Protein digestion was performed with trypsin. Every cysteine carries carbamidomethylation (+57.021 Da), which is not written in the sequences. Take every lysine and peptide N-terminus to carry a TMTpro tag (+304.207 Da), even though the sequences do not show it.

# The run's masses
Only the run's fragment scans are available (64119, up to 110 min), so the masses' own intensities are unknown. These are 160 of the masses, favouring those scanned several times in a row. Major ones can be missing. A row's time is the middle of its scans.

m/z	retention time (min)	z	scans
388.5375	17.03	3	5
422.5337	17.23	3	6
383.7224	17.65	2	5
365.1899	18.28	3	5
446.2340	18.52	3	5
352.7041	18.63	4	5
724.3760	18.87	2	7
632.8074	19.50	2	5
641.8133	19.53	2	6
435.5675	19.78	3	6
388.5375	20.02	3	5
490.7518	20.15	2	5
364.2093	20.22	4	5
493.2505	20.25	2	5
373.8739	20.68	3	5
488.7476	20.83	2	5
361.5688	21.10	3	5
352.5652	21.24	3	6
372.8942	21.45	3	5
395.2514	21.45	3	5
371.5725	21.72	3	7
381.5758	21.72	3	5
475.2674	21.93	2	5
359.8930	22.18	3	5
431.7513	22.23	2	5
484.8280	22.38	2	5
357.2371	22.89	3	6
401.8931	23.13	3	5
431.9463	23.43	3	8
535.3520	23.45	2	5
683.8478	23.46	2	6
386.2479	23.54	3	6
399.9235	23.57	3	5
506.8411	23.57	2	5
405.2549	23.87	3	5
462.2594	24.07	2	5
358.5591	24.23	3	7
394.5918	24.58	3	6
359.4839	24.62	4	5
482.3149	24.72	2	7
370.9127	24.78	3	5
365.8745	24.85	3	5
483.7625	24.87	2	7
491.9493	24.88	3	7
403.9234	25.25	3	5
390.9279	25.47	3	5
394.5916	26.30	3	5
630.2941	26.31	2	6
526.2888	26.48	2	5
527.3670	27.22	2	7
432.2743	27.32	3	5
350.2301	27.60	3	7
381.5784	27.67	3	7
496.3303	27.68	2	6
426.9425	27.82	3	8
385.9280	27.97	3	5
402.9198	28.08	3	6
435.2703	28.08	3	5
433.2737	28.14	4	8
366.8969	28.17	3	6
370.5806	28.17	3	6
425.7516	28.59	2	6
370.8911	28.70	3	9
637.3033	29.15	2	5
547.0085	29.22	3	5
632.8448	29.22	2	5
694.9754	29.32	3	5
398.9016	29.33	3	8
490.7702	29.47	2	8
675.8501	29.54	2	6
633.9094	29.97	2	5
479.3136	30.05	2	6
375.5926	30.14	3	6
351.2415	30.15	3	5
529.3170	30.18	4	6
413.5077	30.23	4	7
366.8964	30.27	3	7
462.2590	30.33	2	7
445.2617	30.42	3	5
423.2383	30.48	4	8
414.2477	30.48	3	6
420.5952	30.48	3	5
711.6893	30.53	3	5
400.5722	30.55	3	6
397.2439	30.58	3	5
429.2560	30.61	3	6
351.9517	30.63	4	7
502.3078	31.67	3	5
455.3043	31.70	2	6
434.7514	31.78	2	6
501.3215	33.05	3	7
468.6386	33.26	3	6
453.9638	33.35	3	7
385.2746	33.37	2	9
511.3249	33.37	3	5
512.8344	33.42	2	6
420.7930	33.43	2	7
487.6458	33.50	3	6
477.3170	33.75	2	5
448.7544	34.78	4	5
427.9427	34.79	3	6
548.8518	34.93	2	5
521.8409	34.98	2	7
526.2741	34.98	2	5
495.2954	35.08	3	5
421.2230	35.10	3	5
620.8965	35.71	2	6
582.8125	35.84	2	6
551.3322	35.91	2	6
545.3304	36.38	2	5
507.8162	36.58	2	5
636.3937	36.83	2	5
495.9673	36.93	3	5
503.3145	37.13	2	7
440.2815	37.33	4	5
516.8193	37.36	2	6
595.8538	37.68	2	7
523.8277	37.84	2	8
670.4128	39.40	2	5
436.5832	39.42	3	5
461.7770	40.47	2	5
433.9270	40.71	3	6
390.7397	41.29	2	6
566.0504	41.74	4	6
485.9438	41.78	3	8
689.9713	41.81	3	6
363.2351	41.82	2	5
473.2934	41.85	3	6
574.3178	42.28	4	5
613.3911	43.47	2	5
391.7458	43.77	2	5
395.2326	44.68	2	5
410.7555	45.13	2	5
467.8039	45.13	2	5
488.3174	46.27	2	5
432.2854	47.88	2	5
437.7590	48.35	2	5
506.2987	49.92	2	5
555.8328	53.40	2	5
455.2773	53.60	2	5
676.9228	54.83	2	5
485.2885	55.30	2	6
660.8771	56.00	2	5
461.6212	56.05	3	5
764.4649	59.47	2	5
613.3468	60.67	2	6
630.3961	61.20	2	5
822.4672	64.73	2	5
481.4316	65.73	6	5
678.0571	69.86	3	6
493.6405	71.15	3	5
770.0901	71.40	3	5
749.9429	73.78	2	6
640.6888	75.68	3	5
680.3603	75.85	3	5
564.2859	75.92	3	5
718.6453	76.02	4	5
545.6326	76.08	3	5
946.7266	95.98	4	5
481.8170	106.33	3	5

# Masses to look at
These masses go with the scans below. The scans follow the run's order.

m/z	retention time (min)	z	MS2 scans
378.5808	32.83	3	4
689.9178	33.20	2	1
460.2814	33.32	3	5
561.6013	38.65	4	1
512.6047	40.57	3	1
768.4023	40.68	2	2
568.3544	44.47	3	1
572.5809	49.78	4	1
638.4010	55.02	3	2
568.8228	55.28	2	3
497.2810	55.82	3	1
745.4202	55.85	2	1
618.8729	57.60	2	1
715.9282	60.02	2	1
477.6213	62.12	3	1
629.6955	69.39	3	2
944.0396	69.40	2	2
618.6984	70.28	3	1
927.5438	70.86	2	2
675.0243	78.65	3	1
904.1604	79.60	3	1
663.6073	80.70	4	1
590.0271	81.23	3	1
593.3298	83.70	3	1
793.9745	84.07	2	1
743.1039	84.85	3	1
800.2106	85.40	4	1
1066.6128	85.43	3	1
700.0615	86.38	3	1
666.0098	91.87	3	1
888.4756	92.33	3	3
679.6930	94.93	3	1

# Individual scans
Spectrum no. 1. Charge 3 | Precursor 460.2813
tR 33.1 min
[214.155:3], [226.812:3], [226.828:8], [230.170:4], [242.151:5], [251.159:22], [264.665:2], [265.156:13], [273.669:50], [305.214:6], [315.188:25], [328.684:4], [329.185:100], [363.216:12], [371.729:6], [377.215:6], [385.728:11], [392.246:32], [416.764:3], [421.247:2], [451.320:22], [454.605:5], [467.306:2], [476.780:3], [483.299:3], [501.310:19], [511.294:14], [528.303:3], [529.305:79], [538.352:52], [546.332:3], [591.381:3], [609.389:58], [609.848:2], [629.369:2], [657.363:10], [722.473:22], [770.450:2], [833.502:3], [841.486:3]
What it could be:
1) SHQLASK, probability 99%
Fragment ions:
[214.155:3] int(QL-CO), [226.812:3] unknown, [226.828:8] unknown, [230.170:4] unknown, [242.151:5] int(QL), [251.159:22] unknown, [264.665:2] unknown, [265.156:13] b2^2, [273.669:50] unknown, [305.214:6] tag ion, [315.188:25] unknown, [328.684:4] unknown, [329.185:100] b3^2, [363.216:12] unknown, [371.729:6] unknown, [377.215:6] b4-NH3^2, [385.728:11] b4^2, [392.246:32] b1, [416.764:3] y5-H2O^2, [421.247:2] b5^2, [451.320:22] y1, [454.605:5] precursor-NH3^3, [467.306:2] unknown, [476.780:3] unknown, [483.299:3] unknown, [501.310:19] a2, [511.294:14] b2-H2O, [528.303:3] unknown, [529.305:79] b2, [538.352:52] y2, [546.332:3] unknown, [591.381:3] y3-H2O, [609.389:58] y3, [609.848:2] unknown, [629.369:2] a3, [657.363:10] b3, [722.473:22] y4, [770.450:2] b4, [833.502:3] y5-NH3, [841.486:3] b5

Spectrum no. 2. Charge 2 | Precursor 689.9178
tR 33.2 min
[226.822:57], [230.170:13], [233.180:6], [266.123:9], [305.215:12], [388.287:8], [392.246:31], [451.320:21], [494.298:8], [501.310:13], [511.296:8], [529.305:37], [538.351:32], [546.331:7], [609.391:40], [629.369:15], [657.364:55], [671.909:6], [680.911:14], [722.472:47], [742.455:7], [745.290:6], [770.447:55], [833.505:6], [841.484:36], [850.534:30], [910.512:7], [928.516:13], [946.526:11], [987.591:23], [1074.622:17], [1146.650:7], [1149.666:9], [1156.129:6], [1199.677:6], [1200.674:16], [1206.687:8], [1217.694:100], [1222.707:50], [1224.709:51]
Same neutral mass as scan 1, in a different charge state and at about the same time. The peaks in common include that scan's b2, b3, b4, b5, y1, y2, y3 and y4.
What it could be:
1) SHQLASK, probability 99%
Fragment ions:
[226.822:57] unknown, [230.170:13] unknown, [233.180:6] unknown, [266.123:9] int(HQ), [305.215:12] tag ion, [388.287:8] unknown, [392.246:31] b1, [451.320:21] y1, [494.298:8] y6^2, [501.310:13] a2, [511.296:8] b2-H2O, [529.305:37] b2, [538.351:32] y2, [546.331:7] unknown, [609.391:40] y3, [629.369:15] a3, [657.364:55] b3, [671.909:6] unknown, [680.911:14] precursor-H2O^2, [722.472:47] y4, [742.455:7] a4, [745.290:6] unknown, [770.447:55] b4, [833.505:6] y5-NH3, [841.484:36] b5, [850.534:30] y5, [910.512:7] b6-H2O, [928.516:13] b6, [946.526:11] unknown, [987.591:23] y6, [1074.622:17] unknown, [1146.650:7] unknown, [1149.666:9] unknown, [1156.129:6] unknown, [1199.677:6] unknown, [1200.674:16] unknown, [1206.687:8] unknown, [1217.694:100] unknown, [1222.707:50] unknown, [1224.709:51] unknown

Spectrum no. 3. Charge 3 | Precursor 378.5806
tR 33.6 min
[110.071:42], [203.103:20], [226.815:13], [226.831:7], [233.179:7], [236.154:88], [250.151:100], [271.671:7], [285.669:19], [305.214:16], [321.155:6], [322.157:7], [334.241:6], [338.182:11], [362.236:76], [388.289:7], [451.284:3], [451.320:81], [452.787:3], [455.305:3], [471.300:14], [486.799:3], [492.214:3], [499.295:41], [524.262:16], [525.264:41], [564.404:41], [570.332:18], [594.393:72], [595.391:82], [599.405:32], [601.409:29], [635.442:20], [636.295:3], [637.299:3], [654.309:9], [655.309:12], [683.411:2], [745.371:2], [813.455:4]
What it could be: unidentified

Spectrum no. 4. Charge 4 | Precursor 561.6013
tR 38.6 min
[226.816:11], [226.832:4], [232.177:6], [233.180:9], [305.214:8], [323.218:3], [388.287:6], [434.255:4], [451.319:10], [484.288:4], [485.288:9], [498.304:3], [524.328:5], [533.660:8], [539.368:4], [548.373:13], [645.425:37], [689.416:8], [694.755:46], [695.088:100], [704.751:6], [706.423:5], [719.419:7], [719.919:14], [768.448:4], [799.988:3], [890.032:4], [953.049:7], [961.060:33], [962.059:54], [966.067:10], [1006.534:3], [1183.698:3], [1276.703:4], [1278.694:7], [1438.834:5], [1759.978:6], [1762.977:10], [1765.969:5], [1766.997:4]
What it could be:
1) EKEGNKPPK, probability 99%
Fragment ions:
[226.816:11] unknown, [226.832:4] unknown, [232.177:6] unknown, [233.180:9] unknown, [305.214:8] tag ion, [323.218:3] y3^2, [388.287:6] unknown, [434.255:4] b1, [451.319:10] y1, [484.288:4] unknown, [485.288:9] unknown, [498.304:3] b3^2, [524.328:5] unknown, [533.660:8] b6^3, [539.368:4] y4^2, [548.373:13] y2, [645.425:37] y3, [689.416:8] y7^2, [694.755:46] unknown, [695.088:100] unknown, [704.751:6] unknown, [706.423:5] unknown, [719.419:7] unknown, [719.919:14] unknown, [768.448:4] unknown, [799.988:3] b6^2, [890.032:4] unknown, [953.049:7] unknown, [961.060:33] unknown, [962.059:54] unknown, [966.067:10] unknown, [1006.534:3] unknown, [1183.698:3] unknown, [1276.703:4] unknown, [1278.694:7] unknown, [1438.834:5] unknown, [1759.978:6] unknown, [1762.977:10] unknown, [1765.969:5] unknown, [1766.997:4] unknown

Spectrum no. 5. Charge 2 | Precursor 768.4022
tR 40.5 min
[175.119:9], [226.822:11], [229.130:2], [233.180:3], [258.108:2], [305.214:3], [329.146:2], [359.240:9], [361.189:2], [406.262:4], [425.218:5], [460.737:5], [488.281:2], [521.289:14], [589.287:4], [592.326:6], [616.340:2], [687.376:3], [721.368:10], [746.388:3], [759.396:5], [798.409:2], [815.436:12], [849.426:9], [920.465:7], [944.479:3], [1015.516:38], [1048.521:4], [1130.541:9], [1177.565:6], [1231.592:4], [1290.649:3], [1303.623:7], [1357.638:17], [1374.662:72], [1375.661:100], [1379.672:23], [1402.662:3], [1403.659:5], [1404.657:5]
What it could be:
1) TDAEQAQELAR, probability 99%
Fragment ions:
[175.119:9] y1, [226.822:11] unknown, [229.130:2] y2-NH3, [233.180:3] unknown, [258.108:2] unknown, [305.214:3] tag ion, [329.146:2] int(AEQ), [359.240:9] y3, [361.189:2] unknown, [406.262:4] b1, [425.218:5] unknown, [460.737:5] unknown, [488.281:2] y4, [521.289:14] b2, [589.287:4] unknown, [592.326:6] b3, [616.340:2] y5, [687.376:3] y6, [721.368:10] b4, [746.388:3] unknown, [759.396:5] precursor-H2O^2, [798.409:2] y7-NH3, [815.436:12] y7, [849.426:9] b5, [920.465:7] b6, [944.479:3] y8, [1015.516:38] y9, [1048.521:4] b7, [1130.541:9] y10, [1177.565:6] b8, [1231.592:4] unknown, [1290.649:3] b9, [1303.623:7] unknown, [1357.638:17] unknown, [1374.662:72] unknown, [1375.661:100] unknown, [1379.672:23] unknown, [1402.662:3] unknown, [1403.659:5] unknown, [1404.657:5] unknown

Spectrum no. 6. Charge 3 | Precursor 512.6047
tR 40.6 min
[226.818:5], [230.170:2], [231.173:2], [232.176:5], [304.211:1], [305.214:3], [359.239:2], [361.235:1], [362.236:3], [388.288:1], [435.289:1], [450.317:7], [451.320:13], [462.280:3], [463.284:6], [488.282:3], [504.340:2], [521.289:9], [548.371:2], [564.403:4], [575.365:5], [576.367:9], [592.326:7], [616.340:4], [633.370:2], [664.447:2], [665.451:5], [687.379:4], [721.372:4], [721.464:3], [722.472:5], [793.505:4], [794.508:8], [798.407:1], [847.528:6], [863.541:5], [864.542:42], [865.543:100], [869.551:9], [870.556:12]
The same neutral mass as scan 5, in a different charge state and at about the same time. Shared peaks include scan 5's b2, b3, b4, y3, y4, y5 and y6.
What it could be:
1) TDAEQAQELAR, probability 90%
Fragment ions:
[226.818:5] unknown, [230.170:2] unknown, [231.173:2] unknown, [232.176:5] unknown, [304.211:1] unknown, [305.214:3] tag ion, [359.239:2] y3, [361.235:1] unknown, [362.236:3] unknown, [388.288:1] unknown, [435.289:1] unknown, [450.317:7] unknown, [451.320:13] unknown, [462.280:3] unknown, [463.284:6] unknown, [488.282:3] y4, [504.340:2] unknown, [521.289:9] b2, [548.371:2] unknown, [564.403:4] unknown, [575.365:5] unknown, [576.367:9] unknown, [592.326:7] b3, [616.340:4] y5, [633.370:2] unknown, [664.447:2] unknown, [665.451:5] unknown, [687.379:4] y6, [721.372:4] b4, [721.464:3] unknown, [722.472:5] unknown, [793.505:4] unknown, [794.508:8] unknown, [798.407:1] y7-NH3, [847.528:6] unknown, [863.541:5] unknown, [864.542:42] unknown, [865.543:100] unknown, [869.551:9] unknown, [870.556:12] unknown

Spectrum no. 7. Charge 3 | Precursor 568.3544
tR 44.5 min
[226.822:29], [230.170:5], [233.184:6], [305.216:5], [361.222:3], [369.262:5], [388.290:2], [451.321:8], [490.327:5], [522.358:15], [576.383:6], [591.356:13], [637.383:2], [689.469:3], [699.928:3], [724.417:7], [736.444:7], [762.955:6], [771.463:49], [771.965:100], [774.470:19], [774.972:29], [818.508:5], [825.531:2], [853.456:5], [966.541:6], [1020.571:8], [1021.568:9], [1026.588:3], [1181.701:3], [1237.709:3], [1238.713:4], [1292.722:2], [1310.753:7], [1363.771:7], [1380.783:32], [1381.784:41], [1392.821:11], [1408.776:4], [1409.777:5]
What it could be:
1) KLESDAK, probability 90%
Fragment ions:
[226.822:29] unknown, [230.170:5] unknown, [233.184:6] unknown, [305.216:5] tag ion, [361.222:3] unknown, [369.262:5] b1^2, [388.290:2] unknown, [451.321:8] y1, [490.327:5] b3^2, [522.358:15] y2, [576.383:6] unknown, [591.356:13] b5^2, [637.383:2] y3, [689.469:3] unknown, [699.928:3] unknown, [724.417:7] y4, [736.444:7] unknown, [762.955:6] unknown, [771.463:49] unknown, [771.965:100] unknown, [774.470:19] unknown, [774.972:29] unknown, [818.508:5] unknown, [825.531:2] unknown, [853.456:5] y5, [966.541:6] y6, [1020.571:8] unknown, [1021.568:9] unknown, [1026.588:3] unknown, [1181.701:3] b5, [1237.709:3] unknown, [1238.713:4] unknown, [1292.722:2] unknown, [1310.753:7] unknown, [1363.771:7] unknown, [1380.783:32] unknown, [1381.784:41] unknown, [1392.821:11] unknown, [1408.776:4] unknown, [1409.777:5] unknown

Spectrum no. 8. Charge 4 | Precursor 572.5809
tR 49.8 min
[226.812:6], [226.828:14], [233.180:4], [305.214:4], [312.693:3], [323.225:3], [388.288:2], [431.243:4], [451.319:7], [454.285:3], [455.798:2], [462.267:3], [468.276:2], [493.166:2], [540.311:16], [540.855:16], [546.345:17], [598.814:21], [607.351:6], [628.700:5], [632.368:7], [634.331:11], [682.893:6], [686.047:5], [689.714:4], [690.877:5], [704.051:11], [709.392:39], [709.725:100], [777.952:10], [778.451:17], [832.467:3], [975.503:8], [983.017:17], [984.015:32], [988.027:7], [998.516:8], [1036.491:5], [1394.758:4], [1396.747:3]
What it could be:
1) YRLGETGDAIAKQTR, probability 99%
Fragment ions:
[226.812:6] unknown, [226.828:14] unknown, [233.180:4] unknown, [305.214:4] tag ion, [312.693:3] b2^2, [323.225:3] unknown, [388.288:2] unknown, [431.243:4] unknown, [451.319:7] unknown, [454.285:3] y5^2, [455.798:2] unknown, [462.267:3] b5^2, [468.276:2] b1, [493.166:2] unknown, [540.311:16] unknown, [540.855:16] unknown, [546.345:17] y7^2, [598.814:21] b8^2, [607.351:6] y14^3, [628.700:5] b12^3, [632.368:7] y9^2, [634.331:11] b9^2, [682.893:6] y10^2, [686.047:5] unknown, [689.714:4] unknown, [690.877:5] b10^2, [704.051:11] unknown, [709.392:39] unknown, [709.725:100] unknown, [777.952:10] unknown, [778.451:17] unknown, [832.467:3] y13^2, [975.503:8] unknown, [983.017:17] unknown, [984.015:32] unknown, [988.027:7] unknown, [998.516:8] unknown, [1036.491:5] unknown, [1394.758:4] unknown, [1396.747:3] unknown

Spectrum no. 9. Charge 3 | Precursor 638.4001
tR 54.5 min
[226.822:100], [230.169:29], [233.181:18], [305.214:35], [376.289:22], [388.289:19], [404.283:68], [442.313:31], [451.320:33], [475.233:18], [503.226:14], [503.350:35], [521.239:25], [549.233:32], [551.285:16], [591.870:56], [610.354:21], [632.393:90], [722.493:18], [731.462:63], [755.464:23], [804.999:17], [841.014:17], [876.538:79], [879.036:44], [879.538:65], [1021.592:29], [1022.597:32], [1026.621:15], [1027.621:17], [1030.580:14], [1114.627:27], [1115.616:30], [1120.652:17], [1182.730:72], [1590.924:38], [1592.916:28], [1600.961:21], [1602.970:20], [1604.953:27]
What it could be:
1) VVEVPSDKK, probability 99%
Fragment ions:
[226.822:100] unknown, [230.169:29] unknown, [233.181:18] unknown, [305.214:35] tag ion, [376.289:22] a1, [388.289:19] unknown, [404.283:68] b1, [442.313:31] y2^2, [451.320:33] y1, [475.233:18] unknown, [503.226:14] unknown, [503.350:35] b2, [521.239:25] unknown, [549.233:32] unknown, [551.285:16] unknown, [591.870:56] y5^2, [610.354:21] unknown, [632.393:90] b3, [722.493:18] unknown, [731.462:63] b4, [755.464:23] y8^2, [804.999:17] unknown, [841.014:17] unknown, [876.538:79] unknown, [879.036:44] unknown, [879.538:65] unknown, [1021.592:29] unknown, [1022.597:32] unknown, [1026.621:15] unknown, [1027.621:17] unknown, [1030.580:14] b7, [1114.627:27] unknown, [1115.616:30] unknown, [1120.652:17] unknown, [1182.730:72] y5, [1590.924:38] unknown, [1592.916:28] unknown, [1600.961:21] unknown, [1602.970:20] unknown, [1604.953:27] unknown

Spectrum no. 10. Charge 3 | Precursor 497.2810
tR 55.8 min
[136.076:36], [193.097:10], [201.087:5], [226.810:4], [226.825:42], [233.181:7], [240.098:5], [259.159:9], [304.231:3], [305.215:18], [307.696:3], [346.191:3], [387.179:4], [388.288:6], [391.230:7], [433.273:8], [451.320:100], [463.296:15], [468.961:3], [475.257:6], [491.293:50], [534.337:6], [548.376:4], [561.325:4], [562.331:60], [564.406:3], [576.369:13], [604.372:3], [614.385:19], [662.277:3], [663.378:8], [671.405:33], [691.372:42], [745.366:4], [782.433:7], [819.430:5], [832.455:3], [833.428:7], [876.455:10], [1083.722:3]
What it could be:
1) WAEQGYK, probability 99%
Fragment ions:
[136.076:36] imm(Y), [193.097:10] unknown, [201.087:5] int(AE), [226.810:4] unknown, [226.825:42] unknown, [233.181:7] unknown, [240.098:5] unknown, [259.159:9] unknown, [304.231:3] unknown, [305.215:18] tag ion, [307.696:3] y2^2, [346.191:3] unknown, [387.179:4] unknown, [388.288:6] unknown, [391.230:7] unknown, [433.273:8] unknown, [451.320:100] y1, [463.296:15] a1, [468.961:3] unknown, [475.257:6] unknown, [491.293:50] b1, [534.337:6] a2, [548.376:4] unknown, [561.325:4] unknown, [562.331:60] b2, [564.406:3] unknown, [576.369:13] unknown, [604.372:3] unknown, [614.385:19] y2, [662.277:3] unknown, [663.378:8] a3, [671.405:33] y3, [691.372:42] b3, [745.366:4] unknown, [782.433:7] y4-NH3, [819.430:5] b4, [832.455:3] unknown, [833.428:7] unknown, [876.455:10] b5, [1083.722:3] unknown

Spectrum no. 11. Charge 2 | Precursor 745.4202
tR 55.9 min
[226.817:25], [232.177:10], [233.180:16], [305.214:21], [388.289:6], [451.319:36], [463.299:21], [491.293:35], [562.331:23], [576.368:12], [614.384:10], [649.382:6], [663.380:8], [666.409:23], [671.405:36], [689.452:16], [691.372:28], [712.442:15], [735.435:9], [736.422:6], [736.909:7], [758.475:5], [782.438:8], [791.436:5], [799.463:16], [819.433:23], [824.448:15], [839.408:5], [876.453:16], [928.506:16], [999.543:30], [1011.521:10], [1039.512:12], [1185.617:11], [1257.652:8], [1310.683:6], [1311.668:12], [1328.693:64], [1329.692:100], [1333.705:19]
The same neutral mass as scan 10, in a different charge state and at about the same time. Recurring here: that scan's b1, b2, b3, b4, b5, y1, y2 and y3.
What it could be:
1) WAEQGYK, probability 99%
Fragment ions:
[226.817:25] unknown, [232.177:10] unknown, [233.180:16] unknown, [305.214:21] tag ion, [388.289:6] unknown, [451.319:36] y1, [463.299:21] a1, [491.293:35] b1, [562.331:23] b2, [576.368:12] unknown, [614.384:10] y2, [649.382:6] unknown, [663.380:8] a3, [666.409:23] unknown, [671.405:36] y3, [689.452:16] unknown, [691.372:28] b3, [712.442:15] unknown, [735.435:9] unknown, [736.422:6] unknown, [736.909:7] precursor-NH3^2, [758.475:5] unknown, [782.438:8] y4-NH3, [791.436:5] a4, [799.463:16] y4, [819.433:23] b4, [824.448:15] unknown, [839.408:5] unknown, [876.453:16] b5, [928.506:16] y5, [999.543:30] y6, [1011.521:10] a6, [1039.512:12] b6, [1185.617:11] unknown, [1257.652:8] unknown, [1310.683:6] unknown, [1311.668:12] unknown, [1328.693:64] unknown, [1329.692:100] unknown, [1333.705:19] unknown

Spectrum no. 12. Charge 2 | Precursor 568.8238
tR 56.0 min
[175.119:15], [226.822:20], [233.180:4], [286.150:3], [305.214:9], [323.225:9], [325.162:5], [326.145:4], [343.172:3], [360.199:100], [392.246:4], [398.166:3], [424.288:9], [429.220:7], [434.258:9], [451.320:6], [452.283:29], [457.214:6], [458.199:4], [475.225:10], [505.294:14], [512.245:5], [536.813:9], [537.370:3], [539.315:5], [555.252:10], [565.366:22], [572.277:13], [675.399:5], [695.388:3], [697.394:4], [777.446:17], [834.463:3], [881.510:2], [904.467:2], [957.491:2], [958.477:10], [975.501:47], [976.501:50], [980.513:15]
What it could be:
1) FLPDGQR, probability 99%
Fragment ions:
[175.119:15] y1, [226.822:20] unknown, [233.180:4] unknown, [286.150:3] y2-NH3, [305.214:9] tag ion, [323.225:9] unknown, [325.162:5] unknown, [326.145:4] unknown, [343.172:3] y3-NH3, [360.199:100] y3, [392.246:4] unknown, [398.166:3] int(PDGQ), [424.288:9] a1, [429.220:7] unknown, [434.258:9] unknown, [451.320:6] unknown, [452.283:29] b1, [457.214:6] y4-H2O, [458.199:4] y4-NH3, [475.225:10] y4, [505.294:14] unknown, [512.245:5] unknown, [536.813:9] unknown, [537.370:3] a2, [539.315:5] unknown, [555.252:10] y5-NH3, [565.366:22] b2, [572.277:13] y5, [675.399:5] unknown, [695.388:3] unknown, [697.394:4] unknown, [777.446:17] b4, [834.463:3] b5, [881.510:2] unknown, [904.467:2] unknown, [957.491:2] unknown, [958.477:10] unknown, [975.501:47] unknown, [976.501:50] unknown, [980.513:15] unknown

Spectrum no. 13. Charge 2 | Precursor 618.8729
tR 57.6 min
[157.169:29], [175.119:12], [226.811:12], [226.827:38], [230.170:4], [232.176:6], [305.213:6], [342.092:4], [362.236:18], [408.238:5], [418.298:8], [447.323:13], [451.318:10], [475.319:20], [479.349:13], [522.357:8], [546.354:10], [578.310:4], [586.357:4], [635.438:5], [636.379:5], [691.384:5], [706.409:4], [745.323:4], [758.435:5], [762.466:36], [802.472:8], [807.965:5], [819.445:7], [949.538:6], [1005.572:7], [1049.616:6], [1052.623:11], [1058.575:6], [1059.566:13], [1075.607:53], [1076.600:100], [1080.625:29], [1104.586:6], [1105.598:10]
What it could be:
1) LQQQFIR, probability 90%
Fragment ions:
[157.169:29] unknown, [175.119:12] y1, [226.811:12] unknown, [226.827:38] unknown, [230.170:4] unknown, [232.176:6] unknown, [305.213:6] tag ion, [342.092:4] unknown, [362.236:18] unknown, [408.238:5] unknown, [418.298:8] b1, [447.323:13] unknown, [451.318:10] unknown, [475.319:20] unknown, [479.349:13] unknown, [522.357:8] unknown, [546.354:10] b2, [578.310:4] unknown, [586.357:4] unknown, [635.438:5] unknown, [636.379:5] unknown, [691.384:5] y5, [706.409:4] unknown, [745.323:4] unknown, [758.435:5] unknown, [762.466:36] unknown, [802.472:8] b4, [807.965:5] unknown, [819.445:7] y6, [949.538:6] b5, [1005.572:7] unknown, [1049.616:6] unknown, [1052.623:11] unknown, [1058.575:6] unknown, [1059.566:13] unknown, [1075.607:53] unknown, [1076.600:100] unknown, [1080.625:29] unknown, [1104.586:6] unknown, [1105.598:10] unknown

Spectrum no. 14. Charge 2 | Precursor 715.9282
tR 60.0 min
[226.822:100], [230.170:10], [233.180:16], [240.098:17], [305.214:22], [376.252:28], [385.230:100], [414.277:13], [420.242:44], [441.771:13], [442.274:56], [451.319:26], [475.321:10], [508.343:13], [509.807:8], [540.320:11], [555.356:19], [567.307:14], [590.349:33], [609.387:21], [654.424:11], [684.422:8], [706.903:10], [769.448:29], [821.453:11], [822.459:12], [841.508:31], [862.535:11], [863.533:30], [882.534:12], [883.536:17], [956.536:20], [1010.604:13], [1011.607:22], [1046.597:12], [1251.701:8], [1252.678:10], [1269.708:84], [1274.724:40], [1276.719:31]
What it could be:
1) AVDGVSFK, probability 90%
Fragment ions:
[226.822:100] unknown, [230.170:10] unknown, [233.180:16] unknown, [240.098:17] unknown, [305.214:22] tag ion, [376.252:28] b1, [385.230:100] unknown, [414.277:13] unknown, [420.242:44] unknown, [441.771:13] unknown, [442.274:56] unknown, [451.319:26] y1, [475.321:10] b2, [508.343:13] unknown, [509.807:8] unknown, [540.320:11] unknown, [555.356:19] unknown, [567.307:14] unknown, [590.349:33] b3, [609.387:21] unknown, [654.424:11] unknown, [684.422:8] unknown, [706.903:10] unknown, [769.448:29] unknown, [821.453:11] unknown, [822.459:12] unknown, [841.508:31] y5, [862.535:11] unknown, [863.533:30] unknown, [882.534:12] unknown, [883.536:17] unknown, [956.536:20] y6, [1010.604:13] unknown, [1011.607:22] unknown, [1046.597:12] unknown, [1251.701:8] unknown, [1252.678:10] unknown, [1269.708:84] unknown, [1274.724:40] unknown, [1276.719:31] unknown

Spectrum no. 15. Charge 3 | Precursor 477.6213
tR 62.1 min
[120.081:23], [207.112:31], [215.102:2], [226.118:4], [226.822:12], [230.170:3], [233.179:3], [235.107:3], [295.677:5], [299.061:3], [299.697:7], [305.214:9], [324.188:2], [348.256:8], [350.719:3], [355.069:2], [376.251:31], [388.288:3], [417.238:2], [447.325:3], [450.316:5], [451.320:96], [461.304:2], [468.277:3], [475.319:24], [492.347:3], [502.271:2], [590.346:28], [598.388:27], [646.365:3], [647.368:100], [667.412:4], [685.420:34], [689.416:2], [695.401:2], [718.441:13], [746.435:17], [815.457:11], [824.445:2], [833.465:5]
Same neutral mass as scan 14, in a different charge state, but 2 min later. Shared peaks include that scan's b1, b2, b3 and y1.
What it could be:
1) AVDGVSFK, probability 99%
Fragment ions:
[120.081:23] imm(F), [207.112:31] int(SF-CO), [215.102:2] int(VD), [226.118:4] unknown, [226.822:12] unknown, [230.170:3] unknown, [233.179:3] unknown, [235.107:3] int(SF), [295.677:5] unknown, [299.061:3] unknown, [299.697:7] y2^2, [305.214:9] tag ion, [324.188:2] unknown, [348.256:8] a1, [350.719:3] unknown, [355.069:2] unknown, [376.251:31] b1, [388.288:3] unknown, [417.238:2] unknown, [447.325:3] a2, [450.316:5] unknown, [451.320:96] y1, [461.304:2] unknown, [468.277:3] unknown, [475.319:24] b2, [492.347:3] unknown, [502.271:2] unknown, [590.346:28] b3, [598.388:27] y2, [646.365:3] unknown, [647.368:100] b4, [667.412:4] y3-H2O, [685.420:34] y3, [689.416:2] unknown, [695.401:2] unknown, [718.441:13] a5, [746.435:17] b5, [815.457:11] b6-H2O, [824.445:2] unknown, [833.465:5] b6

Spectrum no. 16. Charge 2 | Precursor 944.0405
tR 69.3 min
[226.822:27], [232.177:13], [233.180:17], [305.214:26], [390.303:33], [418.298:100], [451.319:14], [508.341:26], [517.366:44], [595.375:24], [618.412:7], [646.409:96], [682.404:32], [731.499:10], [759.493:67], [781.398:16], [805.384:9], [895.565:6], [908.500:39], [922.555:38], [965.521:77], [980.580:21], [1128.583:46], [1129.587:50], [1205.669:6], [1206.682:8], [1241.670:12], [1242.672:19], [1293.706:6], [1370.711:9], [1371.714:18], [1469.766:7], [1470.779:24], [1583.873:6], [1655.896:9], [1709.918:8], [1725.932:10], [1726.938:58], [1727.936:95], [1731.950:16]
What it could be:
1) IVEIYGPESSGK, probability 99%
Fragment ions:
[226.822:27] unknown, [232.177:13] unknown, [233.180:17] unknown, [305.214:26] tag ion, [390.303:33] a1, [418.298:100] b1, [451.319:14] y1, [508.341:26] y2, [517.366:44] b2, [595.375:24] y3, [618.412:7] a3, [646.409:96] b3, [682.404:32] y4, [731.499:10] a4, [759.493:67] b4, [781.398:16] unknown, [805.384:9] unknown, [895.565:6] unknown, [908.500:39] y6, [922.555:38] b5, [965.521:77] y7, [980.580:21] unknown, [1128.583:46] y8, [1129.587:50] y8 13C, [1205.669:6] b8, [1206.682:8] b8 13C, [1241.670:12] y9, [1242.672:19] unknown, [1293.706:6] unknown, [1370.711:9] y10, [1371.714:18] unknown, [1469.766:7] unknown, [1470.779:24] unknown, [1583.873:6] unknown, [1655.896:9] unknown, [1709.918:8] unknown, [1725.932:10] unknown, [1726.938:58] unknown, [1727.936:95] unknown, [1731.950:16] unknown

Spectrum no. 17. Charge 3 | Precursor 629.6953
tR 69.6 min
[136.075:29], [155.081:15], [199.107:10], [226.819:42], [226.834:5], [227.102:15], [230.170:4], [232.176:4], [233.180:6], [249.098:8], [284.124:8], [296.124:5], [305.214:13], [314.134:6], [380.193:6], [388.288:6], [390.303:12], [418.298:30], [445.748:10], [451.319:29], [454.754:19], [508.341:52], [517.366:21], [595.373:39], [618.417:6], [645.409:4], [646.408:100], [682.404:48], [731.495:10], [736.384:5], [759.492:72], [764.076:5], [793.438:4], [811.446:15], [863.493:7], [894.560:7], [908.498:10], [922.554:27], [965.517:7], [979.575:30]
Same neutral mass as scan 16, in a different charge state and at about the same time. The peaks in common include that scan's b4, b5, y1, y2, y3, y4, y6 and y7.
What it could be:
1) IVEIYGPESSGK, probability 99%
Fragment ions:
[136.075:29] imm(Y), [155.081:15] int(GP), [199.107:10] int(PE-CO), [226.819:42] unknown, [226.834:5] unknown, [227.102:15] int(PE), [230.170:4] unknown, [232.176:4] unknown, [233.180:6] unknown, [249.098:8] unknown, [284.124:8] int(GPE), [296.124:5] int(PES-H2O), [305.214:13] tag ion, [314.134:6] int(PES), [380.193:6] unknown, [388.288:6] unknown, [390.303:12] a1, [418.298:30] b1, [445.748:10] y6-H2O^2, [451.319:29] y1, [454.754:19] y6^2, [508.341:52] y2, [517.366:21] b2, [595.373:39] y3, [618.417:6] a3, [645.409:4] unknown, [646.408:100] b3, [682.404:48] y4, [731.495:10] a4, [736.384:5] unknown, [759.492:72] b4, [764.076:5] unknown, [793.438:4] y5-H2O, [811.446:15] y5, [863.493:7] unknown, [894.560:7] a5, [908.498:10] y6, [922.554:27] b5, [965.517:7] y7, [979.575:30] b6

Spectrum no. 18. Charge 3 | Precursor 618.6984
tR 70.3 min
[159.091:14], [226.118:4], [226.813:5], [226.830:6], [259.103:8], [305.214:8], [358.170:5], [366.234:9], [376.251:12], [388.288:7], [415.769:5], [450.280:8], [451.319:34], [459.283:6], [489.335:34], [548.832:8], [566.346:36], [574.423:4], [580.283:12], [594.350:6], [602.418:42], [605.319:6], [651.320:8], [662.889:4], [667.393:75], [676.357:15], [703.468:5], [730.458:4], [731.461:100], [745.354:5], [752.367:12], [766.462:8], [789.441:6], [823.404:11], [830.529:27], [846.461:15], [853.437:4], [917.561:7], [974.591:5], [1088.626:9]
What it could be:
1) ALLEVSGNVTDK, probability 99%
Fragment ions:
[159.091:14] unknown, [226.118:4] unknown, [226.813:5] unknown, [226.830:6] unknown, [259.103:8] int(SGN), [305.214:8] tag ion, [358.170:5] int(VSGN), [366.234:9] unknown, [376.251:12] b1, [388.288:7] unknown, [415.769:5] unknown, [450.280:8] unknown, [451.319:34] y1, [459.283:6] unknown, [489.335:34] b2, [548.832:8] unknown, [566.346:36] y2, [574.423:4] a3, [580.283:12] unknown, [594.350:6] unknown, [602.418:42] b3, [605.319:6] unknown, [651.320:8] unknown, [662.889:4] unknown, [667.393:75] y3, [676.357:15] unknown, [703.468:5] a4, [730.458:4] unknown, [731.461:100] b4, [745.354:5] unknown, [752.367:12] unknown, [766.462:8] y4, [789.441:6] unknown, [823.404:11] unknown, [830.529:27] b5, [846.461:15] unknown, [853.437:4] unknown, [917.561:7] b6, [974.591:5] b7, [1088.626:9] b8

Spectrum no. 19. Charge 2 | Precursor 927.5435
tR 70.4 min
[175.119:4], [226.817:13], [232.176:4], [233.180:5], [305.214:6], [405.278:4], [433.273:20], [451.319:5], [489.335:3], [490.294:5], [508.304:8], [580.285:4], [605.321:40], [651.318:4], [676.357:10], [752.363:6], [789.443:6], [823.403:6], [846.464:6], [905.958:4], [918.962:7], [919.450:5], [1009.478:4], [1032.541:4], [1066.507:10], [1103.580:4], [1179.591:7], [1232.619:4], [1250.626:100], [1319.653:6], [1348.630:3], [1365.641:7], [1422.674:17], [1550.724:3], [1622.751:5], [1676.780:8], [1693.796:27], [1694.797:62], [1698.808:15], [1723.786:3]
What it could be:
1) ALLEVSGNVTDK, probability 60%
2) none of these, probability 40%
Fragment ions:
[175.119:4] unknown, [226.817:13] unknown, [232.176:4] unknown, [233.180:5] unknown, [305.214:6] tag ion, [405.278:4] unknown, [433.273:20] unknown, [451.319:5] y1, [489.335:3] b2, [490.294:5] unknown, [508.304:8] unknown, [580.285:4] unknown, [605.321:40] unknown, [651.318:4] unknown, [676.357:10] unknown, [752.363:6] unknown, [789.443:6] unknown, [823.403:6] unknown, [846.464:6] unknown, [905.958:4] unknown, [918.962:7] unknown, [919.450:5] unknown, [1009.478:4] unknown, [1032.541:4] unknown, [1066.507:10] unknown, [1103.580:4] unknown, [1179.591:7] unknown, [1232.619:4] unknown, [1250.626:100] unknown, [1319.653:6] unknown, [1348.630:3] unknown, [1365.641:7] unknown, [1422.674:17] unknown, [1550.724:3] unknown, [1622.751:5] unknown, [1676.780:8] unknown, [1693.796:27] unknown, [1694.797:62] unknown, [1698.808:15] unknown, [1723.786:3] unknown

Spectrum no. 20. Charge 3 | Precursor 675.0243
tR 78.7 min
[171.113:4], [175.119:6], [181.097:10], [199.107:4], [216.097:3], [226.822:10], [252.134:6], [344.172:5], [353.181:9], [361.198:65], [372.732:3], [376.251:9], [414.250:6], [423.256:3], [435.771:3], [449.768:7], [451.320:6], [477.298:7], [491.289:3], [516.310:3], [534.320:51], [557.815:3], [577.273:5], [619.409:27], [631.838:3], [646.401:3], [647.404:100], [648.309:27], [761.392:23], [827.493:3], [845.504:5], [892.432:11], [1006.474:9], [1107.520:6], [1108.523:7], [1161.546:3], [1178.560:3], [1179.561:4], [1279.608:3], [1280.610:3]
What it could be:
1) ATGLPTATNMIATDWR, probability 99%
Fragment ions:
[171.113:4] int(GL), [175.119:6] y1, [181.097:10] int(PT-H2O), [199.107:4] int(PT), [216.097:3] int(TN), [226.822:10] unknown, [252.134:6] unknown, [344.172:5] y2-NH3, [353.181:9] unknown, [361.198:65] y2, [372.732:3] unknown, [376.251:9] b1, [414.250:6] unknown, [423.256:3] unknown, [435.771:3] unknown, [449.768:7] unknown, [451.320:6] unknown, [477.298:7] b2, [491.289:3] unknown, [516.310:3] b3-H2O, [534.320:51] b3, [557.815:3] unknown, [577.273:5] y4, [619.409:27] a4, [631.838:3] unknown, [646.401:3] unknown, [647.404:100] b4, [648.309:27] y5, [761.392:23] y6, [827.493:3] b6-H2O, [845.504:5] b6, [892.432:11] y7, [1006.474:9] y8, [1107.520:6] y9, [1108.523:7] y9 13C, [1161.546:3] unknown, [1178.560:3] y10, [1179.561:4] y10 13C, [1279.608:3] y11, [1280.610:3] y11 13C

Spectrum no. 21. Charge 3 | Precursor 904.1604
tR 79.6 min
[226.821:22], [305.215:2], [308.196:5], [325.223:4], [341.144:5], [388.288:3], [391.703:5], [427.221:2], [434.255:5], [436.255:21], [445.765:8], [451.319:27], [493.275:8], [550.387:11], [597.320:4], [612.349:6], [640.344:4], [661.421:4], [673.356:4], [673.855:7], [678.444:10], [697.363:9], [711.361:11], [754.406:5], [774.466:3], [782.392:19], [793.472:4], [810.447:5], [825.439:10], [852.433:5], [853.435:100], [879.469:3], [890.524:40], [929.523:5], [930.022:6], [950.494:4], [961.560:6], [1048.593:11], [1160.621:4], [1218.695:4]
What it could be:
1) EYNAAPPLQGFGISAPDQVK, probability 99%
Fragment ions:
[226.821:22] unknown, [305.215:2] tag ion, [308.196:5] int(PPL), [325.223:4] unknown, [341.144:5] int(PDQ), [388.288:3] unknown, [391.703:5] unknown, [427.221:2] unknown, [434.255:5] b1, [436.255:21] int(PPLQ), [445.765:8] y5^2, [451.319:27] y1, [493.275:8] int(PPLQG), [550.387:11] y2, [597.320:4] b2, [612.349:6] unknown, [640.344:4] int(PPLQGF), [661.421:4] y3-NH3, [673.356:4] unknown, [673.855:7] unknown, [678.444:10] y3, [697.363:9] unknown, [711.361:11] b3, [754.406:5] a4, [774.466:3] unknown, [782.392:19] b4, [793.472:4] y4, [810.447:5] unknown, [825.439:10] a5, [852.433:5] unknown, [853.435:100] b5, [879.469:3] unknown, [890.524:40] y5, [929.523:5] y15^2, [930.022:6] y15^2 13C, [950.494:4] b6, [961.560:6] y6, [1048.593:11] y7, [1160.621:4] b8, [1218.695:4] y9

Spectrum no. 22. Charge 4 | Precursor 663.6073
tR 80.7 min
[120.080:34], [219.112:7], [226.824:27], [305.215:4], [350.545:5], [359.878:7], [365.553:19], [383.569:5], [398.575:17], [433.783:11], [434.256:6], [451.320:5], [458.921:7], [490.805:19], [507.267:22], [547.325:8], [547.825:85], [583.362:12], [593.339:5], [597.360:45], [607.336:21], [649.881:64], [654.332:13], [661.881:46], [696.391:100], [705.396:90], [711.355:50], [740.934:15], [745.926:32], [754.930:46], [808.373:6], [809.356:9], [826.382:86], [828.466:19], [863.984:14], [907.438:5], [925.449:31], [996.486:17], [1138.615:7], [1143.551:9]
What it could be:
1) EKNNVESVFAVN[Deamidated]GFGFAGR, probability 99%
Fragment ions:
[120.080:34] imm(F), [219.112:7] int(FA), [226.824:27] unknown, [305.215:4] tag ion, [350.545:5] unknown, [359.878:7] unknown, [365.553:19] unknown, [383.569:5] unknown, [398.575:17] unknown, [433.783:11] b2^2, [434.256:6] b1, [451.320:5] unknown, [458.921:7] unknown, [490.805:19] b3^2, [507.267:22] y5, [547.325:8] unknown, [547.825:85] b4^2, [583.362:12] unknown, [593.339:5] unknown, [597.360:45] b5^2, [607.336:21] unknown, [649.881:64] unknown, [654.332:13] y6, [661.881:46] b6^2, [696.391:100] b7-H2O^2, [705.396:90] b7^2, [711.355:50] y7, [740.934:15] unknown, [745.926:32] b8-H2O^2, [754.930:46] b8^2, [808.373:6] unknown, [809.356:9] y8-NH3, [826.382:86] y8, [828.466:19] b9^2, [863.984:14] b10^2, [907.438:5] unknown, [925.449:31] y9, [996.486:17] y10, [1138.615:7] unknown, [1143.551:9] y11

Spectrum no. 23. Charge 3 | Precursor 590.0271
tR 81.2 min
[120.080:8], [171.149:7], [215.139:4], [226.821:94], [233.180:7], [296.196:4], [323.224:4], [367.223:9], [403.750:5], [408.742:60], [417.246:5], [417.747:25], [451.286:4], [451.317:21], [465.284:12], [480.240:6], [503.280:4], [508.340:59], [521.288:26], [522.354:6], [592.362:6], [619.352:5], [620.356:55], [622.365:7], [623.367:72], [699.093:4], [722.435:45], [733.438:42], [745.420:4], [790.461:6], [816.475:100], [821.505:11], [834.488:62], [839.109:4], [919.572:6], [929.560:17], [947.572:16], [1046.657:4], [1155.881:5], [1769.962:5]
What it could be:
1) SEVLTIVVDGK, probability 99%
Fragment ions:
[120.080:8] unknown, [171.149:7] unknown, [215.139:4] int(LT), [226.821:94] unknown, [233.180:7] unknown, [296.196:4] unknown, [323.224:4] unknown, [367.223:9] unknown, [403.750:5] unknown, [408.742:60] unknown, [417.246:5] unknown, [417.747:25] unknown, [451.286:4] unknown, [451.317:21] y1, [465.284:12] unknown, [480.240:6] unknown, [503.280:4] b2-H2O, [508.340:59] y2, [521.288:26] b2, [522.354:6] unknown, [592.362:6] a3, [619.352:5] unknown, [620.356:55] b3, [622.365:7] unknown, [623.367:72] y3, [699.093:4] unknown, [722.435:45] y4, [733.438:42] b4, [745.420:4] unknown, [790.461:6] unknown, [816.475:100] b5-H2O, [821.505:11] y5, [834.488:62] b5, [839.109:4] unknown, [919.572:6] a6, [929.560:17] b6-H2O, [947.572:16] b6, [1046.657:4] unknown, [1155.881:5] unknown, [1769.962:5] unknown

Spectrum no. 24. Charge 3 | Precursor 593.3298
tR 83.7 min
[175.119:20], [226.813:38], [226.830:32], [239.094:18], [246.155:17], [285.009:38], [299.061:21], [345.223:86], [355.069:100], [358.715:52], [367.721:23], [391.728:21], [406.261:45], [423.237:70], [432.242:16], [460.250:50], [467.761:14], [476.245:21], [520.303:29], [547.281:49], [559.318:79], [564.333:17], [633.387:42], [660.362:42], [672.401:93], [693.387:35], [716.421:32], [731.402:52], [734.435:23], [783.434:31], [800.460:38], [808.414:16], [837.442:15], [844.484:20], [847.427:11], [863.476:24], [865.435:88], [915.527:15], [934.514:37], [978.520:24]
What it could be:
1) TWTN[Deamidated]GLQLVDLGR, probability 99%
Fragment ions:
[175.119:20] y1, [226.813:38] unknown, [226.830:32] unknown, [239.094:18] unknown, [246.155:17] unknown, [285.009:38] unknown, [299.061:21] unknown, [345.223:86] y3, [355.069:100] unknown, [358.715:52] unknown, [367.721:23] unknown, [391.728:21] y7-H2O^2, [406.261:45] b1, [423.237:70] unknown, [432.242:16] unknown, [460.250:50] y4, [467.761:14] unknown, [476.245:21] unknown, [520.303:29] unknown, [547.281:49] unknown, [559.318:79] y5, [564.333:17] unknown, [633.387:42] unknown, [660.362:42] unknown, [672.401:93] y6, [693.387:35] b3, [716.421:32] unknown, [731.402:52] unknown, [734.435:23] unknown, [783.434:31] y7-NH3, [800.460:38] y7, [808.414:16] b4, [837.442:15] a5, [844.484:20] unknown, [847.427:11] b5-H2O, [863.476:24] unknown, [865.435:88] b5, [915.527:15] unknown, [934.514:37] unknown, [978.520:24] b6

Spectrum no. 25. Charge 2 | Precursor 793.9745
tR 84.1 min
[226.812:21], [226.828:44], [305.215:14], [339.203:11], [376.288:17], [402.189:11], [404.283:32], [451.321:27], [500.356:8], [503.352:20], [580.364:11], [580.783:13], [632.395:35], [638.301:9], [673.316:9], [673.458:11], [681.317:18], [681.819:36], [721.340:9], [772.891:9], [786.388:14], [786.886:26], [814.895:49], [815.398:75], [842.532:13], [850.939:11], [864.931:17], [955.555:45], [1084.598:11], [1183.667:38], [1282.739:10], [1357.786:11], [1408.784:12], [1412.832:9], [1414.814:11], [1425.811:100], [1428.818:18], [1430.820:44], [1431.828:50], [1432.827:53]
What it could be:
1) VVEPIQLLTDR, probability 99%
Fragment ions:
[226.812:21] unknown, [226.828:44] unknown, [305.215:14] tag ion, [339.203:11] int(PIQ), [376.288:17] a1, [402.189:11] unknown, [404.283:32] b1, [451.321:27] unknown, [500.356:8] unknown, [503.352:20] b2, [580.364:11] unknown, [580.783:13] unknown, [632.395:35] b3, [638.301:9] unknown, [673.316:9] unknown, [673.458:11] unknown, [681.317:18] unknown, [681.819:36] unknown, [721.340:9] unknown, [772.891:9] unknown, [786.388:14] unknown, [786.886:26] unknown, [814.895:49] unknown, [815.398:75] unknown, [842.532:13] b5, [850.939:11] unknown, [864.931:17] unknown, [955.555:45] y8, [1084.598:11] y9, [1183.667:38] y10, [1282.739:10] unknown, [1357.786:11] unknown, [1408.784:12] unknown, [1412.832:9] b10, [1414.814:11] unknown, [1425.811:100] unknown, [1428.818:18] unknown, [1430.820:44] unknown, [1431.828:50] unknown, [1432.827:53] unknown

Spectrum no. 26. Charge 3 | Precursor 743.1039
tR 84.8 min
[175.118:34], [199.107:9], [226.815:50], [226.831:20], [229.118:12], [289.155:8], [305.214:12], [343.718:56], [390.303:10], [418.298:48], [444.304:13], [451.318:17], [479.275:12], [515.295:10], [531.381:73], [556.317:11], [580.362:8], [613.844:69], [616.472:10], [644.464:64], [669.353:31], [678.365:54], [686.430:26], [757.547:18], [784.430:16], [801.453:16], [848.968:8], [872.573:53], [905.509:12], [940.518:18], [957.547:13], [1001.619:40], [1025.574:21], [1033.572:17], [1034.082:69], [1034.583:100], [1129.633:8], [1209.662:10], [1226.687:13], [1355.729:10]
What it could be:
1) LLILDEPTAGVDIELRR, probability 99%
Fragment ions:
[175.118:34] y1, [199.107:9] int(PT), [226.815:50] unknown, [226.831:20] unknown, [229.118:12] int(LD), [289.155:8] unknown, [305.214:12] tag ion, [343.718:56] y5^2, [390.303:10] a1, [418.298:48] b1, [444.304:13] y3, [451.318:17] unknown, [479.275:12] y8^2, [515.295:10] unknown, [531.381:73] b2, [556.317:11] y4-NH3, [580.362:8] unknown, [613.844:69] y11^2, [616.472:10] a3, [644.464:64] b3, [669.353:31] y12-H2O^2, [678.365:54] y12^2, [686.430:26] y5, [757.547:18] b4, [784.430:16] y6-NH3, [801.453:16] y6, [848.968:8] y15^2, [872.573:53] b5, [905.509:12] y16^2, [940.518:18] y8-NH3, [957.547:13] y8, [1001.619:40] b6, [1025.574:21] unknown, [1033.572:17] unknown, [1034.082:69] unknown, [1034.583:100] unknown, [1129.633:8] y10, [1209.662:10] y11-NH3, [1226.687:13] y11, [1355.729:10] y12

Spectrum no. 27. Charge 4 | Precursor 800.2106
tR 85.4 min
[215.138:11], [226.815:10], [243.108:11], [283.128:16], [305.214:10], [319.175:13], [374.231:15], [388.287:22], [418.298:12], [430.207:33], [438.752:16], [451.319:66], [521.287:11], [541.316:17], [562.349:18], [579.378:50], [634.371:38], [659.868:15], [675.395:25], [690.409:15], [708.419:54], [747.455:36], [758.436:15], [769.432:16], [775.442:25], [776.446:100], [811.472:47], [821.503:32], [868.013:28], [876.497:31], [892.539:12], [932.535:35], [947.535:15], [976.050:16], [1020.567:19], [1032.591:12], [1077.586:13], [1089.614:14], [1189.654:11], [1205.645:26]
What it could be:
1) SELLEANQKLESLNQALEQK, probability 99%
Fragment ions:
[215.138:11] unknown, [226.815:10] unknown, [243.108:11] int(NQ), [283.128:16] unknown, [305.214:10] tag ion, [319.175:13] unknown, [374.231:15] unknown, [388.287:22] unknown, [418.298:12] unknown, [430.207:33] unknown, [438.752:16] unknown, [451.319:66] y1, [521.287:11] b2, [541.316:17] unknown, [562.349:18] y2-NH3, [579.378:50] y2, [634.371:38] b3, [659.868:15] unknown, [675.395:25] unknown, [690.409:15] y3-H2O, [708.419:54] y3, [747.455:36] b4, [758.436:15] unknown, [769.432:16] unknown, [775.442:25] unknown, [776.446:100] unknown, [811.472:47] b9^2, [821.503:32] y4, [868.013:28] b10^2, [876.497:31] b5, [892.539:12] y5, [932.535:35] b11^2, [947.535:15] b6, [976.050:16] b12^2, [1020.567:19] unknown, [1032.591:12] b13^2, [1077.586:13] unknown, [1089.614:14] b14^2, [1189.654:11] unknown, [1205.645:26] unknown

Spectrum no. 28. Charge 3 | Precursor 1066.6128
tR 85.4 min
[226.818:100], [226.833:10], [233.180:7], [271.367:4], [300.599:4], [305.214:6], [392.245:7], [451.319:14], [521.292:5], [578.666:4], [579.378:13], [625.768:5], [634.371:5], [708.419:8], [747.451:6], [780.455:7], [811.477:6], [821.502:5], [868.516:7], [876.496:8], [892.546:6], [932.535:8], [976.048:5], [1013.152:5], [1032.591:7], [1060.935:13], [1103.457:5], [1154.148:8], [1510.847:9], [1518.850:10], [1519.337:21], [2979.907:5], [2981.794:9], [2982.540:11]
The same neutral mass as scan 27, at another charge and at about the same time. Shared peaks include scan 27's b11^2, b12^2, b13^2, y1, y2, y3, y4 and y5.
What it could be:
1) SELLEANQKLESLNQALEQK, probability 99%
Fragment ions:
[226.818:100] unknown, [226.833:10] unknown, [233.180:7] unknown, [271.367:4] unknown, [300.599:4] unknown, [305.214:6] tag ion, [392.245:7] b1, [451.319:14] y1, [521.292:5] b2, [578.666:4] unknown, [579.378:13] y2, [625.768:5] unknown, [634.371:5] b3, [708.419:8] y3, [747.451:6] b4, [780.455:7] unknown, [811.477:6] b9^2, [821.502:5] y4, [868.516:7] unknown, [876.496:8] b5, [892.546:6] y5, [932.535:8] b11^2, [976.048:5] b12^2, [1013.152:5] unknown, [1032.591:7] b13^2, [1060.935:13] precursor-NH3^3, [1103.457:5] unknown, [1154.148:8] unknown, [1510.847:9] unknown, [1518.850:10] unknown, [1519.337:21] unknown, [2979.907:5] unknown, [2981.794:9] unknown, [2982.540:11] unknown

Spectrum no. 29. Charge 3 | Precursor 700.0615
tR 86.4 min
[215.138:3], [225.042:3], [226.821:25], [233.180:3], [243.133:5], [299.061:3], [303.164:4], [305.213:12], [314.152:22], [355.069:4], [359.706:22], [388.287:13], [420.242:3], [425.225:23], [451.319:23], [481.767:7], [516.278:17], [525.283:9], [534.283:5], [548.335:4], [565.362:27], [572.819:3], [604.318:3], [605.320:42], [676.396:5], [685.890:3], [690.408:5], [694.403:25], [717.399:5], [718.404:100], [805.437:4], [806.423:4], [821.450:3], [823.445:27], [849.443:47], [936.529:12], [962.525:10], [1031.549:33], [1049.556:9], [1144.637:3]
What it could be:
1) DNALMLSLLEENK, probability 99%
Fragment ions:
[215.138:3] int(LE-CO), [225.042:3] unknown, [226.821:25] unknown, [233.180:3] unknown, [243.133:5] int(LE), [299.061:3] unknown, [303.164:4] unknown, [305.213:12] tag ion, [314.152:22] unknown, [355.069:4] unknown, [359.706:22] unknown, [388.287:13] unknown, [420.242:3] b1, [425.225:23] unknown, [451.319:23] y1, [481.767:7] unknown, [516.278:17] b2-H2O, [525.283:9] unknown, [534.283:5] b2, [548.335:4] y2-NH3, [565.362:27] y2, [572.819:3] unknown, [604.318:3] unknown, [605.320:42] b3, [676.396:5] y3-H2O, [685.890:3] unknown, [690.408:5] a4, [694.403:25] y3, [717.399:5] unknown, [718.404:100] b4, [805.437:4] y4-H2O, [806.423:4] y4-NH3, [821.450:3] a5, [823.445:27] y4, [849.443:47] b5, [936.529:12] y5, [962.525:10] b6, [1031.549:33] b7-H2O, [1049.556:9] b7, [1144.637:3] b8-H2O

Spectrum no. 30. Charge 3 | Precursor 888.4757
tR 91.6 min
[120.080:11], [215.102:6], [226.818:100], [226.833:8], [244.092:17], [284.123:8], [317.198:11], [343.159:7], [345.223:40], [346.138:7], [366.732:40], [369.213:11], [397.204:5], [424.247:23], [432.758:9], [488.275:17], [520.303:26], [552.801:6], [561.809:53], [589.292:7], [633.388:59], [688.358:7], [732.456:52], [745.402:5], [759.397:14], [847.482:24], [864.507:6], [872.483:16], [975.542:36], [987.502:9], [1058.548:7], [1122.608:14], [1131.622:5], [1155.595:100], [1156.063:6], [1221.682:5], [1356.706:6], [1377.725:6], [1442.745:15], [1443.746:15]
What it could be:
1) SQLVDQFVSSLPADIAVEDGIR, probability 99%
Fragment ions:
[120.080:11] imm(F), [215.102:6] int(VD), [226.818:100] unknown, [226.833:8] unknown, [244.092:17] int(DQ), [284.123:8] int(PAD), [317.198:11] unknown, [343.159:7] int(VDQ), [345.223:40] y3, [346.138:7] unknown, [366.732:40] unknown, [369.213:11] int(SLPA), [397.204:5] int(LPAD), [424.247:23] unknown, [432.758:9] unknown, [488.275:17] unknown, [520.303:26] b2, [552.801:6] unknown, [561.809:53] unknown, [589.292:7] y5, [633.388:59] b3, [688.358:7] y6, [732.456:52] b4, [745.402:5] unknown, [759.397:14] y7, [847.482:24] b5, [864.507:6] unknown, [872.483:16] y8, [975.542:36] b6, [987.502:9] y9, [1058.548:7] y10, [1122.608:14] b7, [1131.622:5] unknown, [1155.595:100] y11, [1156.063:6] unknown, [1221.682:5] b8, [1356.706:6] unknown, [1377.725:6] b10-H2O, [1442.745:15] y14, [1443.746:15] y14 13C

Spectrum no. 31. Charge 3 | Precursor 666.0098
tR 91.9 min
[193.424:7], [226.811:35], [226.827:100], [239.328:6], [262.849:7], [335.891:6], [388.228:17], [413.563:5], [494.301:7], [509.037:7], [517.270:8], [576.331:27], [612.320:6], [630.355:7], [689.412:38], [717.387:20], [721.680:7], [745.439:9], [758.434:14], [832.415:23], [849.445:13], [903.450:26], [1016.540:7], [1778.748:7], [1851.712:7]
What it could be:
1) EAALCMLADSIEAAAR, probability 99%
Fragment ions:
[193.424:7] unknown, [226.811:35] unknown, [226.827:100] unknown, [239.328:6] unknown, [262.849:7] unknown, [335.891:6] unknown, [388.228:17] y4, [413.563:5] unknown, [494.301:7] unknown, [509.037:7] unknown, [517.270:8] y5, [576.331:27] b3, [612.320:6] unknown, [630.355:7] y6, [689.412:38] b4, [717.387:20] y7, [721.680:7] unknown, [745.439:9] unknown, [758.434:14] unknown, [832.415:23] y8, [849.445:13] b5, [903.450:26] y9, [1016.540:7] y10, [1778.748:7] unknown, [1851.712:7] unknown

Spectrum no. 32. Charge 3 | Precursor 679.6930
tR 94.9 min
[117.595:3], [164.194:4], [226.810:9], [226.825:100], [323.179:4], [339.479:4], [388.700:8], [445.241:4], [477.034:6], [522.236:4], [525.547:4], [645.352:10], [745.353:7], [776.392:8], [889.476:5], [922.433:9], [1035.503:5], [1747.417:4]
What it could be:
1) DPQMLLITAIDDTMR, probability 90%
Fragment ions:
[117.595:3] unknown, [164.194:4] unknown, [226.810:9] unknown, [226.825:100] unknown, [323.179:4] unknown, [339.479:4] unknown, [388.700:8] unknown, [445.241:4] unknown, [477.034:6] unknown, [522.236:4] y4, [525.547:4] unknown, [645.352:10] b3, [745.353:7] unknown, [776.392:8] b4, [889.476:5] b5, [922.433:9] y8, [1035.503:5] y9, [1747.417:4] unknown

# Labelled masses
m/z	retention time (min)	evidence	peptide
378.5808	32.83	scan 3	unknown
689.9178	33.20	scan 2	SHQLASK
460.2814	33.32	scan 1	SHQLASK
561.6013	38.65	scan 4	EKEGNKPPK
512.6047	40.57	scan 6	TDAEQAQELAR
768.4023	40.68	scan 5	TDAEQAQELAR
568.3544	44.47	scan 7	KLESDAK
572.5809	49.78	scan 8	YRLGETGDAIAKQTR
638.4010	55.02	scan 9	VVEVPSDKK
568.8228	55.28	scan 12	FLPDGQR
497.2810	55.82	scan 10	WAEQGYK
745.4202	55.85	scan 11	WAEQGYK
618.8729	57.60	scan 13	LQQQFIR
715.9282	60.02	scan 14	AVDGVSFK
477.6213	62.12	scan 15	AVDGVSFK
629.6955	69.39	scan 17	IVEIYGPESSGK
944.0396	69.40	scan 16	IVEIYGPESSGK
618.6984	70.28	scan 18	ALLEVSGNVTDK
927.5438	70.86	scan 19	ALLEVSGNVTDK (uncertain)
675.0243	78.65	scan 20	ATGLPTATNMIATDWR
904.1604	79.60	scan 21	EYNAAPPLQGFGISAPDQVK
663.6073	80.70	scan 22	EKNNVESVFAVN[Deamidated]GFGFAGR
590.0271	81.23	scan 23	SEVLTIVVDGK
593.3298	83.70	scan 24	TWTN[Deamidated]GLQLVDLGR
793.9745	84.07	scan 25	VVEPIQLLTDR
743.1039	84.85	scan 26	LLILDEPTAGVDIELRR
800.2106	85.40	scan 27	SELLEANQKLESLNQALEQK
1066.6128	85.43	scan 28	SELLEANQKLESLNQALEQK
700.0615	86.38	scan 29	DNALMLSLLEENK
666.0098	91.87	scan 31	EAALCMLADSIEAAAR
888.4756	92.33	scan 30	SQLVDQFVSSLPADIAVEDGIR
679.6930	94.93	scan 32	DPQMLLITAIDDTMR